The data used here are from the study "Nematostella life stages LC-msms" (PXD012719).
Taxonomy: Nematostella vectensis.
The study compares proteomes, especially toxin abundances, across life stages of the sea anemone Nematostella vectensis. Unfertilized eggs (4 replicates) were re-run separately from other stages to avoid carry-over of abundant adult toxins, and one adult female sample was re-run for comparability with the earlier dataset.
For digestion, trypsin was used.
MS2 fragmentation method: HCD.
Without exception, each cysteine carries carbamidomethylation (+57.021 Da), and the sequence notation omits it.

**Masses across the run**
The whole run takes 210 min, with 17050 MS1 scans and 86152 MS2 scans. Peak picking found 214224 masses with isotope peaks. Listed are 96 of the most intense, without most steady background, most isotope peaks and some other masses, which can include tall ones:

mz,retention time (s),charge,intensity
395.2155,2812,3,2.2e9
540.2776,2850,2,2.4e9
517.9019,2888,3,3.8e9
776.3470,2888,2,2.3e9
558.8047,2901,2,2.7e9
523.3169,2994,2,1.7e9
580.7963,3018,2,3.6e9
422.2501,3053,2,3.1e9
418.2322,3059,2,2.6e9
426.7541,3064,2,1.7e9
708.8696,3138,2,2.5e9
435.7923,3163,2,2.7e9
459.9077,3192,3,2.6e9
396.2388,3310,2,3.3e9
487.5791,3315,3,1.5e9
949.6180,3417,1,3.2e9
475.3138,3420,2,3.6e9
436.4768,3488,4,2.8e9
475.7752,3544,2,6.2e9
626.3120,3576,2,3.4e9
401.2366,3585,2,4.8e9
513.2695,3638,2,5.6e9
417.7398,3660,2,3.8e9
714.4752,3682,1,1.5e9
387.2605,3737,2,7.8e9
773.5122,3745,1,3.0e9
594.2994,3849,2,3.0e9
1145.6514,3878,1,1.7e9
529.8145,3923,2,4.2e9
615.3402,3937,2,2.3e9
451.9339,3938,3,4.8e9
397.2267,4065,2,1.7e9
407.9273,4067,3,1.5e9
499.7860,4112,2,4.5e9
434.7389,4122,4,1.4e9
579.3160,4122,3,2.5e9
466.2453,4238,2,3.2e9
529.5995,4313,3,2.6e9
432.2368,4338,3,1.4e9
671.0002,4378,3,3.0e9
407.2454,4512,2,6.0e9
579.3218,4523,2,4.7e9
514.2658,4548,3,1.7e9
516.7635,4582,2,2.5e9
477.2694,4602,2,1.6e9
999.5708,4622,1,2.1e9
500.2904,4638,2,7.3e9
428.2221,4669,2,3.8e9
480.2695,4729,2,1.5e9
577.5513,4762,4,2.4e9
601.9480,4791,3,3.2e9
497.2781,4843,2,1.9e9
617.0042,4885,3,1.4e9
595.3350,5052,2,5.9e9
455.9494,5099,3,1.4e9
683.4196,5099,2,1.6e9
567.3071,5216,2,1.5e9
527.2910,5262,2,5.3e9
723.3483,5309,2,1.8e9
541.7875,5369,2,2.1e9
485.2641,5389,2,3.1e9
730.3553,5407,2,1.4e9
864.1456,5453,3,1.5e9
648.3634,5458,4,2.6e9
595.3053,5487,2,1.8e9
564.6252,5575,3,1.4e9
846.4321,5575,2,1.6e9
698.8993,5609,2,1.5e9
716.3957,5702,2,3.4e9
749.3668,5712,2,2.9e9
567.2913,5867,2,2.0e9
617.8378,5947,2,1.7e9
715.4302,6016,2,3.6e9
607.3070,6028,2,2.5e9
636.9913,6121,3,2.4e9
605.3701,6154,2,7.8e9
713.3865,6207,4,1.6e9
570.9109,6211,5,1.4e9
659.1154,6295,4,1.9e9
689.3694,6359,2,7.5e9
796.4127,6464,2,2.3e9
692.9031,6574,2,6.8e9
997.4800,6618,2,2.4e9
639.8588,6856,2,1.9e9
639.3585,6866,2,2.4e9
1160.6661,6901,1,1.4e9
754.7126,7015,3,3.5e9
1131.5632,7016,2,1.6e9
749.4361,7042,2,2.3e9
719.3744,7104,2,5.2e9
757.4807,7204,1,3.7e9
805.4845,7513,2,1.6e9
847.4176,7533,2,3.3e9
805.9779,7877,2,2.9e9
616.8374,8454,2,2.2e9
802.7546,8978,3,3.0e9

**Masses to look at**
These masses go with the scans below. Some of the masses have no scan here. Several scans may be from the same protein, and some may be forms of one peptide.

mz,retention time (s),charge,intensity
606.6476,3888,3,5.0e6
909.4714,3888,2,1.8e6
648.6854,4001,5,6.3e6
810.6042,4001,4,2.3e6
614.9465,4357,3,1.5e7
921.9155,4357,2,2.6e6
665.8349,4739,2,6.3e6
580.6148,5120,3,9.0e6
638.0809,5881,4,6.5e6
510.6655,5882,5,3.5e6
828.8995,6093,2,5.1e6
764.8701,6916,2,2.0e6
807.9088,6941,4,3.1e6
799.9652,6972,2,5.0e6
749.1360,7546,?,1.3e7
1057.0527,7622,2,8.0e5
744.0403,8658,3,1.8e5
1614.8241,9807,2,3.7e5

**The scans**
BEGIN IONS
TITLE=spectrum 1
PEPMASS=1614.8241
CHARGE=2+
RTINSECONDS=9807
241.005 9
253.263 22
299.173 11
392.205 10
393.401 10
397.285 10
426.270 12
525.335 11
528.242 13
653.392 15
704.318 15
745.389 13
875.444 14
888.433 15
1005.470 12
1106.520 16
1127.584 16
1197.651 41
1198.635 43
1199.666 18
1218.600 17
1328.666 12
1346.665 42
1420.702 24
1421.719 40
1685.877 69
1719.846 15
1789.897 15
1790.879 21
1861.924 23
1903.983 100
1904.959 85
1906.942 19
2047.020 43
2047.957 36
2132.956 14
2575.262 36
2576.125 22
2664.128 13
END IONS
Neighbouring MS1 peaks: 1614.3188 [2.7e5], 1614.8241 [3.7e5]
Match: IIAQVQPMEAVWAACLVQLTEMQQ(+0.98)EALR selected as M+1
How sure: tentative, 40%
Could also be: IIAQVQPMEAVWAACLVQLTEMQ(+0.98)QEALR selected as M+1 (doubtful, 35%); IIAQVQPMEAVWAACLVQLTEMQQEALR selected as M+2 (doubtful, 10%); IIAQVQPMEAVWAACLVQ(+0.98)LTEMQQEALR selected as M+1 (doubtful, 5%)
Protein: Importin-5 (NEMVEDRAFT_v1g235624, A7SKV7)
Peaks accounted for, taking the likeliest candidate: AQV internal (299.173); b4 (426.270); b5 (525.335); b6 (653.392); y6 (745.389); y8 (1005.470); y9 (1106.520); b13-NH3 (1420.702); y14 (1719.846); y15 (1790.879); y16 (1861.924); y17 (2047.957); y22 (2575.262)

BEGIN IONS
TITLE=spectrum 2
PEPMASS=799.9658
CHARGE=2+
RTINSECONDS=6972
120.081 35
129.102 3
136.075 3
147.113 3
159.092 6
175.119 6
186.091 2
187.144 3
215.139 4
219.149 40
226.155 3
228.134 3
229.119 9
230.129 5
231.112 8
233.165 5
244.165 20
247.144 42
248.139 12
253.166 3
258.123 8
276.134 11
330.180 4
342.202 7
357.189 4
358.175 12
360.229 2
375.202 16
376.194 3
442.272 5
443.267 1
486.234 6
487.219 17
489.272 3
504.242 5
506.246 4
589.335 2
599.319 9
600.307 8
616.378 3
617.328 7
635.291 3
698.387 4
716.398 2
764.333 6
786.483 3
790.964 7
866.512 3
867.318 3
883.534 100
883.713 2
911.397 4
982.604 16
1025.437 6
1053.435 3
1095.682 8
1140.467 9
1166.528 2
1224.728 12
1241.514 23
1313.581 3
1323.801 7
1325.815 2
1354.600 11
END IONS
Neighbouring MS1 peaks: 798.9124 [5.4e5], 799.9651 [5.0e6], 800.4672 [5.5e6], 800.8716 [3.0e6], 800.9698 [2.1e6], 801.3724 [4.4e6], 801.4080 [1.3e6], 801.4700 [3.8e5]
Match: QFVELVPGIIQTVR
How sure: confident, 99%
Protein: Importin-5 (NEMVEDRAFT_v1g235624, A7SKV7)
Peaks accounted for: Imm-F (120.081); y1 (175.119); VE internal (229.119); a2 (248.139); b2-H2O (258.123); b2 (276.134); VEL internal (342.202); b3-H2O (357.189); b3-NH3 (358.175); b3 (375.202); y8^2+ (442.272); b4-H2O (486.234); b4-NH3 (487.219); FVEL internal (489.272); b4 (504.242); a5 (589.335); b5-H2O (599.319); b5-NH3 (600.307); y5 (616.378); b5 (617.328); b6-H2O (698.387); b6 (716.398); y7 (786.483); p-H2O^2+ (790.964); y8-NH3 (866.512); y8 (883.534); y9 (982.604); y10 (1095.682); y11 (1224.728); y12 (1323.801)
Looks chimeric with: VFITDNFEEMMPK, 2+, precursor 800.87. Ions: y1 (147.113); y2 (244.165); b2 (247.144); b3 (360.229); y4 (506.246); y5 (635.291); y6 (764.333); y7 (911.397); y8 (1025.437); y9 (1140.467); y10 (1241.514); y11 (1354.600)

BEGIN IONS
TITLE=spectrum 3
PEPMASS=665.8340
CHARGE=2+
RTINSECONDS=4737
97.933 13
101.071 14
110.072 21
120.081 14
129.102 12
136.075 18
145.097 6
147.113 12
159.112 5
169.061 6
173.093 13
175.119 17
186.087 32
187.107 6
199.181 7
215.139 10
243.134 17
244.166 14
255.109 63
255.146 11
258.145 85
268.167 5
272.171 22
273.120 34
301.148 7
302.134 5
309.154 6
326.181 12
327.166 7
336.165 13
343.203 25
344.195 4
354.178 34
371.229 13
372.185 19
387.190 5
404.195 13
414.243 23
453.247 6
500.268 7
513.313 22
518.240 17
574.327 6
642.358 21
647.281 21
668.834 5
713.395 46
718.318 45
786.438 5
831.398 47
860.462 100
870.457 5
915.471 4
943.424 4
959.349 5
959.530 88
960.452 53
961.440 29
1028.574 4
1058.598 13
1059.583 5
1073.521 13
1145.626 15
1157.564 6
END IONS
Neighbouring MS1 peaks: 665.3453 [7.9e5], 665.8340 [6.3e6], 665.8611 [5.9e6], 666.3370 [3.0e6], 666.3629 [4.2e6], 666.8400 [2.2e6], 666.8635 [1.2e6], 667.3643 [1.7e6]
Match: SGLIELAENCPK
How sure: confident, 99%
Protein: Importin-5 (NEMVEDRAFT_v1g235624, A7SKV7)
Peaks accounted for: y1-H2O (129.102); y1 (147.113); y2 (244.166); b3 (258.145); b4 (371.229); y3 (404.195); b5 (500.268); y4 (518.240); y5 (647.281); y6 (718.318); y7 (831.398); y8-NH3 (943.424); y8 (960.452); y9 (1073.521)
Looks chimeric with: ANSVVFAEVAAPR, 2+, precursor 665.86. Ions: y1 (175.119); b2 (186.087); y2 (272.171); b3 (273.120); b4 (372.185); y4 (414.243); y5 (513.313); y6 (642.358); y7 (713.395); y8 (860.462); y9 (959.530); y10 (1058.598); y11 (1145.626)

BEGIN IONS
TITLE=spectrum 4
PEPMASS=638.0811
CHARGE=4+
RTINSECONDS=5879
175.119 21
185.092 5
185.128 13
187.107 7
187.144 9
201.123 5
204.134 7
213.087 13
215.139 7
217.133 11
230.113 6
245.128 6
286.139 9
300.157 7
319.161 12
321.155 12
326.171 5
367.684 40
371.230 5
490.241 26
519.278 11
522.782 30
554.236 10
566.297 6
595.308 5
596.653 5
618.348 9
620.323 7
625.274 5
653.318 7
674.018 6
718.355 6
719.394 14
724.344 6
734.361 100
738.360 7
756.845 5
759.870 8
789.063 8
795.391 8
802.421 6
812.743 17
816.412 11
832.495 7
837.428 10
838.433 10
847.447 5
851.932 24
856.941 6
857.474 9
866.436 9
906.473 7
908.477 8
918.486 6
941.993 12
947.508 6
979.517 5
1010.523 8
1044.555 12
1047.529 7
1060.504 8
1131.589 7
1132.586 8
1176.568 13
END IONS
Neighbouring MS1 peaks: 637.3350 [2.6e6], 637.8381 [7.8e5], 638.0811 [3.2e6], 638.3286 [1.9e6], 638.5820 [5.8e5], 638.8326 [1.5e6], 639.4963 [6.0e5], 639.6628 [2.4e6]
Match: IADVMHAVLGTHKEEAIPFWER
How sure: confident, 99%
Protein: Importin-5 (NEMVEDRAFT_v1g235624, A7SKV7)
Peaks accounted for: y1 (175.119); b2 (185.128); PF-CO internal (217.133); PF internal (245.128); ADV internal (286.139); b3 (300.157); y4^2+ (319.161); y5^2+ (367.684); VLGT internal (371.230); y3 (490.241); y17^3+ (674.018); y5 (734.361); b7 (738.360); y20^3+ (789.063); y21^3+ (812.743); b15^2+ (816.412); b8 (837.428); b8 M+1 (838.433); y6 (847.447); b16^2+ (851.932); y14^2+ (856.941); y15^2+ (906.473); b17^2+ (908.477); y7 (918.486); y16^2+ (941.993); y17^2+ (1010.523); y8 (1047.529); y9 (1176.568)

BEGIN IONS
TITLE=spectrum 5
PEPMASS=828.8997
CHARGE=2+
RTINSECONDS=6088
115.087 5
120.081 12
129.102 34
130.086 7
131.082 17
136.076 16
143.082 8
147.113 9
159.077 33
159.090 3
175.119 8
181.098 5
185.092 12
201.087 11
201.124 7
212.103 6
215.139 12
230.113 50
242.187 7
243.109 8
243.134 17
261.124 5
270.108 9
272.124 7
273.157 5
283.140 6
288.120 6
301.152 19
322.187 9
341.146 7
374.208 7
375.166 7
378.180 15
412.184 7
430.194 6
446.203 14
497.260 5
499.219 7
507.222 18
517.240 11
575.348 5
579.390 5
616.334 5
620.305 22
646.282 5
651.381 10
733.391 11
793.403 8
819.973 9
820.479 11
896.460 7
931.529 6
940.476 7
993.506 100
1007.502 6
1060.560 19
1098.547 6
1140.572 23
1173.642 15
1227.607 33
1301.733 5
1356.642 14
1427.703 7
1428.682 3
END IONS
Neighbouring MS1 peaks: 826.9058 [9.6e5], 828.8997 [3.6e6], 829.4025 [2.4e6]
Match: SAAAESFPYLLECAK
How sure: confident, 99%
Protein: Importin-5 (NEMVEDRAFT_v1g235624, A7SKV7)
Peaks accounted for: AA-CO internal (115.087); Imm-F (120.081); y1-H2O (129.102); y1-NH3 (130.086); a2 (131.082); Imm-Y (136.076); AA internal (143.082); y1 (147.113); b2 (159.077); AE internal (201.087); y2-NH3 (201.124); b3-H2O (212.103); b3 (230.113); PY internal (261.124); AES-H2O internal (270.108); AAE internal (272.124); a4 (273.157); b4-H2O (283.140); AES internal (288.120); b4 (301.152); PYL internal (374.208); y3 (378.180); b5-H2O (412.184); b5 (430.194); y8^2+ (497.260); b6-H2O (499.219); y4 (507.222); PYLLE internal (616.334); y5 (620.305); b7-H2O (646.282); y6 (733.391); y7 (896.460); y8 (993.506); y9 (1140.572); y10 (1227.607); y11 (1356.642); y12 (1427.703)
Looks chimeric with: ELIKLEQEVSLLSR, 2+, precursor 828.98. Ions: y1 (175.119); b2 (243.134); y5 (575.348); y9 (1060.560); y10 (1173.642); y11 (1301.733)

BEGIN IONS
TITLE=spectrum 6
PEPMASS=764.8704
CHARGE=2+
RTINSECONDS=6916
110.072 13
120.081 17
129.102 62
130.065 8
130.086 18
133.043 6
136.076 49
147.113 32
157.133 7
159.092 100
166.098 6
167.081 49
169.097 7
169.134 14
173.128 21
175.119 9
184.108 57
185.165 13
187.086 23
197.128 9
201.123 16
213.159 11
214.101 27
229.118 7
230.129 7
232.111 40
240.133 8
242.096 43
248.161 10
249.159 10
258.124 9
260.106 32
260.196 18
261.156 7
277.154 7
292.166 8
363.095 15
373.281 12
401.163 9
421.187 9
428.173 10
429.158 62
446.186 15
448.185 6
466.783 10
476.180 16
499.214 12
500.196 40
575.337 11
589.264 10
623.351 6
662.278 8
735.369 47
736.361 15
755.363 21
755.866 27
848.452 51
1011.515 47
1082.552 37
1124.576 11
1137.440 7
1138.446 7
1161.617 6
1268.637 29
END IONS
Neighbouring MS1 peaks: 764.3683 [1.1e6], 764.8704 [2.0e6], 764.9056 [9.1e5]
Match: QMWAYICSDLLK selected as M+1
How sure: confident, 99%
Protein: Importin-5 (NEMVEDRAFT_v1g235624, A7SKV7)
Peaks accounted for: y1-H2O (129.102); y1-NH3 (130.086); Imm-C(cam) (133.043); Imm-Y (136.076); y1 (147.113); Imm-W (159.092); DL-CO internal (201.123); DL internal (229.118); WA-CO internal (230.129); a2 (232.111); b2-H2O (242.096); YI-CO internal (249.159); WA internal (258.124); b2 (260.106); y2 (260.196); YI internal (277.154); CSD internal (363.095); y3 (373.281); WAY internal (421.187); b3-H2O (428.173); b3-NH3 (429.158); b3 (446.186); ICSD internal (476.180); b4-H2O (499.214); b4-NH3 (500.196); y5 (575.337); b5-H2O (662.278); y6 (735.369); p-H2O^2+ (755.363); p-H2O^2+ M+1 (755.866); y7 (848.452); y8 (1011.515); y9 (1082.552); b9-H2O (1137.440); b9-H2O M+1 (1138.446); y10 (1268.637)

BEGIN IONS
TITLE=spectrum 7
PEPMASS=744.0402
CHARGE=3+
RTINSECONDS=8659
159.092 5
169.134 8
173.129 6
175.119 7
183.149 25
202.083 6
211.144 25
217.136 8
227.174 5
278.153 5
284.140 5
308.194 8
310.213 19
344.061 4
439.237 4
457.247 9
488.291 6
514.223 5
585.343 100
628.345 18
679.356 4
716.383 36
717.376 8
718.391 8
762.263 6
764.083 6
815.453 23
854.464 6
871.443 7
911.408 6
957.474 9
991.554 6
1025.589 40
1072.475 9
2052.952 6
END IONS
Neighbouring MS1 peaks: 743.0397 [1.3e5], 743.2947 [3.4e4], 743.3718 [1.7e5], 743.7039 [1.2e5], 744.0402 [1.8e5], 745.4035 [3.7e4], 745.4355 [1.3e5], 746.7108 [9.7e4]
Match: IMGTEFTQYMPLVMPPLMK selected as M+3
How sure: fairly confident, 85%
Could also be: IMGTEFTQ(+0.98)YMPLVMPPLMK selected as M+2 (doubtful, 5%)
Protein: Importin-5 (NEMVEDRAFT_v1g235624, A7SKV7)
Peaks accounted for, taking the likeliest candidate: PL-CO internal (183.149); PL internal (211.144); a2 (217.136); y2 (278.153); b3-H2O (284.140); PPL internal (308.194); PLV internal (310.213); MPPL internal (439.237); y4 (488.291); y5 (585.343); y6 (716.383); y7 (815.453); y9 (1025.589)

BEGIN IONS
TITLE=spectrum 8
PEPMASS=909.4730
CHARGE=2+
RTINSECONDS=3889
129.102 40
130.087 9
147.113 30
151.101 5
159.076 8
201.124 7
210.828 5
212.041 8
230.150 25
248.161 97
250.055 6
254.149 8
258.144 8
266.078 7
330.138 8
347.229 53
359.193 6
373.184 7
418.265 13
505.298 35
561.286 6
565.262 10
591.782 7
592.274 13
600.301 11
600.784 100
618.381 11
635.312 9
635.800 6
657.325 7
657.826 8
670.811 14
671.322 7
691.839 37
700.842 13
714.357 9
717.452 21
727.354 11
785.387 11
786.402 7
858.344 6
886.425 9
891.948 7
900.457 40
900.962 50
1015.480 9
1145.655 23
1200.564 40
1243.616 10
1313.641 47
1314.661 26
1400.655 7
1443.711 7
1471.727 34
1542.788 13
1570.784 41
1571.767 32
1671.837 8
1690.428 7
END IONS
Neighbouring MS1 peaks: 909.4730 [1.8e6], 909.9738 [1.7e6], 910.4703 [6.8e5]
Match: SRENINATENAISAVTK
How sure: confident, 99%
Protein: Importin-5 (NEMVEDRAFT_v1g235624, A7SKV7)
Peaks accounted for: y1-H2O (129.102); y1-NH3 (130.087); y1 (147.113); SA internal (159.076); IS internal (201.124); y2-H2O (230.150); y2 (248.161); SAV internal (258.144); y3 (347.229); SAVT internal (359.193); b3 (373.184); y4 (418.265); y5 (505.298); b10^2+ (565.262); b11-H2O^2+ (591.782); b11-NH3^2+ (592.274); b5 (600.301); b11^2+ (600.784); y6 (618.381); b12^2+ (657.325); b12^2+ M+1 (657.826); b13-H2O^2+ (691.839); b13^2+ (700.842); b6 (714.357); b14-H2O^2+ (727.354); b7 (785.387); b8 (886.425); p-H2O^2+ (900.457); p-NH3^2+ (900.962); b9 (1015.480); b11 (1200.564); b12 (1313.641); a14 (1443.711); b14 (1471.727); a15 (1542.788); b15 (1570.784); b16 (1671.837)

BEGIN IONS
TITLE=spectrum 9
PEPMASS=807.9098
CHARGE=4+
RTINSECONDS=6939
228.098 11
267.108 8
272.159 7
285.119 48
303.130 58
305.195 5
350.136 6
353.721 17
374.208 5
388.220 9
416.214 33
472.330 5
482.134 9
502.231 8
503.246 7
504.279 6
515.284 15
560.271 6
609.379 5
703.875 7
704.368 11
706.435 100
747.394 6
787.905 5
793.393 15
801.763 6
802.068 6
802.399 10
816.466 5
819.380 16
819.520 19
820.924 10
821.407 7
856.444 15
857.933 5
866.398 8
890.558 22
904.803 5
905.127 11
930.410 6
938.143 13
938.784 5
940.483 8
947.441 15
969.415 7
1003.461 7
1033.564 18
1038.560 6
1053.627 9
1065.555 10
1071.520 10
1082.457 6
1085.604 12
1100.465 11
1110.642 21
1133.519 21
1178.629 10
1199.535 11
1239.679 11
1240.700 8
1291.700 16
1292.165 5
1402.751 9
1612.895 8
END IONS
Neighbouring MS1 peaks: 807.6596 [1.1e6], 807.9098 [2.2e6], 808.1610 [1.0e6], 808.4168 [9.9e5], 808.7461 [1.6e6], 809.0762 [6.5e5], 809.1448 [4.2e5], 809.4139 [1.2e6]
Match: none found

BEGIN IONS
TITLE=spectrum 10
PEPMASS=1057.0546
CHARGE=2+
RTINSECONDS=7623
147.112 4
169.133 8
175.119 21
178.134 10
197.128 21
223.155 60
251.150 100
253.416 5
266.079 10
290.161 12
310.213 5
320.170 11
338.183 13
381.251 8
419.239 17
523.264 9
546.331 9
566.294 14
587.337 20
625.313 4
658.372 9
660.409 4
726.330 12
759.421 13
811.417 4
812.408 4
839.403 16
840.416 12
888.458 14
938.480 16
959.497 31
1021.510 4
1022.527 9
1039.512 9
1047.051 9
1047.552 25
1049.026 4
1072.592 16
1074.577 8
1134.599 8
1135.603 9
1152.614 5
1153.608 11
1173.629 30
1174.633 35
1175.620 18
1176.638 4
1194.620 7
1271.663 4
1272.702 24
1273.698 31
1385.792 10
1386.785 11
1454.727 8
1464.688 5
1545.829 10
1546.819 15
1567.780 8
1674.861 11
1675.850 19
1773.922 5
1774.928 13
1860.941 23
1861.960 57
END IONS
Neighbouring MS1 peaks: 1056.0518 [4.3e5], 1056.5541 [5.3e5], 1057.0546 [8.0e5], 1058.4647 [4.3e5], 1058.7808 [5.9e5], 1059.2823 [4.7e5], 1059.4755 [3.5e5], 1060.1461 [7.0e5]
Match: HLSVECIVTLAETAPAMIR selected as M+2
How sure: confident, 99%
Protein: Importin-5 (NEMVEDRAFT_v1g235624, A7SKV7)
Peaks accounted for: y1 (175.119); a2 (223.155); b2 (251.150); b3-H2O (320.170); b3 (338.183); y3 (419.239); b5 (566.294); y5 (587.337); y6 (658.372); b6 (726.330); y7 (759.421); b15^2+ (811.417); b7 (839.403); y8 (888.458); b8 (938.480); y9 (959.497); b9-H2O (1021.510); b9 (1039.512); p-H2O^2+ (1047.051); p-NH3^2+ (1047.552); y10 (1072.592); b10-H2O (1134.599); b10-H2O M+1 (1135.603); b10 (1152.614); b10 M+1 (1153.608); y11 (1173.629); y11 M+1 (1174.633); y12 (1272.702); y12 M+1 (1273.698); y13 (1385.792); y13 M+1 (1386.785); y14 (1545.829); y14 M+1 (1546.819); y15 (1674.861); y16 (1773.922); y16 M+1 (1774.928); y17 (1860.941); y17 M+1 (1861.960)

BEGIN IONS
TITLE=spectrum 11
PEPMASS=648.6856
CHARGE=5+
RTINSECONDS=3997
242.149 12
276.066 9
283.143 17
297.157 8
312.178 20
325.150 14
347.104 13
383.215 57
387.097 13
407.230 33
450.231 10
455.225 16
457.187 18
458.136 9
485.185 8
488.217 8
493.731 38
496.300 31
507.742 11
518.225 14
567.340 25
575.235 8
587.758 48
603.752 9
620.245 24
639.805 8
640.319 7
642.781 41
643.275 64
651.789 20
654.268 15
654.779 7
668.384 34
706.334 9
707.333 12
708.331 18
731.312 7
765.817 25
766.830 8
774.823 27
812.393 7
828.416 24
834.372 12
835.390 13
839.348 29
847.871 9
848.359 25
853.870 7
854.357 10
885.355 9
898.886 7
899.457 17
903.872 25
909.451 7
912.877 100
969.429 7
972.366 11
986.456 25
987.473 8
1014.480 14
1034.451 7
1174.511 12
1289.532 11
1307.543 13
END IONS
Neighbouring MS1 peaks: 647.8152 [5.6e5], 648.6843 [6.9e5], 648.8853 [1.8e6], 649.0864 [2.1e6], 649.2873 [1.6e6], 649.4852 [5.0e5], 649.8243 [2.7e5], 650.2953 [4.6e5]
Match: MTEEEQHSPHTPGSFEIQCDACTAIAHR
How sure: confident, 99%
Protein: DUF3456 domain-containing protein (NEMVEDRAFT_v1g240423, A7RSQ2)
Peaks accounted for: IQ internal (242.149); CD internal (276.066); y2 (312.178); CDA internal (347.104); y3 (383.215); y8^2+ (450.231); y4 (496.300); y9^2+ (507.742); PGSFE internal (518.225); y5 (567.340); y10^2+ (587.758); b10^2+ (603.752); y11-H2O^2+ (642.781); y11-NH3^2+ (643.275); y11^2+ (651.789); b11^2+ (654.268); y6 (668.384); y12^2+ (708.331); b13^2+ (731.312); b14-H2O^2+ (765.817); b14^2+ (774.823); y7 (828.416); b15-H2O^2+ (839.348); b15^2+ (848.359); y8 (899.457); b16-H2O^2+ (903.872); b16^2+ (912.877); b17^2+ (969.429); b8 (972.366); y9 (1014.480); y10 (1174.511); b11-H2O (1289.532); b11 (1307.543)

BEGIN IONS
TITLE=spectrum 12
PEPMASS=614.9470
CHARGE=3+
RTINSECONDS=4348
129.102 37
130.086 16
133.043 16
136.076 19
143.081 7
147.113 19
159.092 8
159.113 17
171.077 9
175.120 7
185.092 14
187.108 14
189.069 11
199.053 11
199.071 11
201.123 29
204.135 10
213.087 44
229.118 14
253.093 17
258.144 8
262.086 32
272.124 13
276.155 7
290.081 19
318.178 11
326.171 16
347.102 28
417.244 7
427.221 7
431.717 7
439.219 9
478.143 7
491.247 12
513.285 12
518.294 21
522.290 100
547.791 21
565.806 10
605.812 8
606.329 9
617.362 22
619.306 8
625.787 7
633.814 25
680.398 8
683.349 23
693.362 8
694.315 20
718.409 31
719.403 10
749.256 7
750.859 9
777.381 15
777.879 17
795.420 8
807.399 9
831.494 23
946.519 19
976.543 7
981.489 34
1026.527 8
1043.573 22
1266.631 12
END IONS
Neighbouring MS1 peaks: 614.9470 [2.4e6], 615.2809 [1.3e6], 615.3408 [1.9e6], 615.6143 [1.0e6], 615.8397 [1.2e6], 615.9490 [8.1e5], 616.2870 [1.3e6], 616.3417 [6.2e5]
Match: CEGMVGDIGEDKLYEK
How sure: confident, 99%
Protein: DUF3456 domain-containing protein (NEMVEDRAFT_v1g240423, A7RSQ2)
Peaks accounted for: y1-H2O (129.102); y1-NH3 (130.086); a1 (133.043); Imm-Y (136.076); y1 (147.113); y2-H2O (258.144); a2 (262.086); VGD internal (272.124); y2 (276.155); b2 (290.081); b3 (347.102); y3 (439.219); b4 (478.143); y8^2+ (491.247); y9^2+ (547.791); y11^2+ (633.814); y5 (680.398); y12^2+ (683.349); b7 (749.256); y14^2+ (777.381); y14^2+ M+1 (777.879); y6 (795.420); y8 (981.489); y11 (1266.631)
Looks chimeric with: VSPDLTVTVNGK, 2+, precursor 615.34. Ions: b2 (187.108); y2 (204.135); y3 (318.178); y4 (417.244); y5 (518.294); y6 (617.362); y7 (718.409); y8 (831.494); y9 (946.519); y10 (1043.573)

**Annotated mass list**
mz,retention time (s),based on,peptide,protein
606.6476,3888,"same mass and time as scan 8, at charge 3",SRENINATENAISAVTK,Importin-5 (A7SKV7)
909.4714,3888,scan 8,SRENINATENAISAVTK,Importin-5 (A7SKV7)
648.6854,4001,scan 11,MTEEEQHSPHTPGSFEIQCDACTAIAHR,DUF3456 domain-containing protein (A7RSQ2)
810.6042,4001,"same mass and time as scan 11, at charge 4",MTEEEQHSPHTPGSFEIQCDACTAIAHR,DUF3456 domain-containing protein (A7RSQ2)
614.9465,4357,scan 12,CEGMVGDIGEDKLYEK,DUF3456 domain-containing protein (A7RSQ2)
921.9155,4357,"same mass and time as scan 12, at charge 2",CEGMVGDIGEDKLYEK,DUF3456 domain-containing protein (A7RSQ2)
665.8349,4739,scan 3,SGLIELAENCPK,Importin-5 (A7SKV7)
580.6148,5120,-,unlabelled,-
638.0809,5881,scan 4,IADVMHAVLGTHKEEAIPFWER,Importin-5 (A7SKV7)
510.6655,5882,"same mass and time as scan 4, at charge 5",IADVMHAVLGTHKEEAIPFWER,Importin-5 (A7SKV7)
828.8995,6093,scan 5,SAAAESFPYLLECAK,Importin-5 (A7SKV7)
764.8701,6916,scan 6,QMWAYICSDLLK selected as M+1,Importin-5 (A7SKV7)
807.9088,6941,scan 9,unlabelled,-
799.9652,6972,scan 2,QFVELVPGIIQTVR,Importin-5 (A7SKV7)
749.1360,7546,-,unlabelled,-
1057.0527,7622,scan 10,HLSVECIVTLAETAPAMIR selected as M+2,Importin-5 (A7SKV7)
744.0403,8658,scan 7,IMGTEFTQYMPLVMPPLMK selected as M+3,Importin-5 (A7SKV7)
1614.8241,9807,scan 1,IIAQVQPMEAVWAACLVQLTEMQQ(+0.98)EALR selected as M+1 (uncertain),Importin-5 (A7SKV7)

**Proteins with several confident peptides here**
- Scans 1, 2, 3, 4, 5, 6, 7, 8 and 10: 9 peptides of Importin-5 (NEMVEDRAFT_v1g235624, A7SKV7). These scans cover residues 195-208, 222-233, 261-279, 598-616, 707-721, 730-741, 831-852, 950-966 and 1052-1079 of its 1088 residues.
- Scans 11 and 12: 2 peptides of DUF3456 domain-containing protein (NEMVEDRAFT_v1g240423, A7RSQ2). These scans cover residues 28-55 and 154-169 of its 214 residues.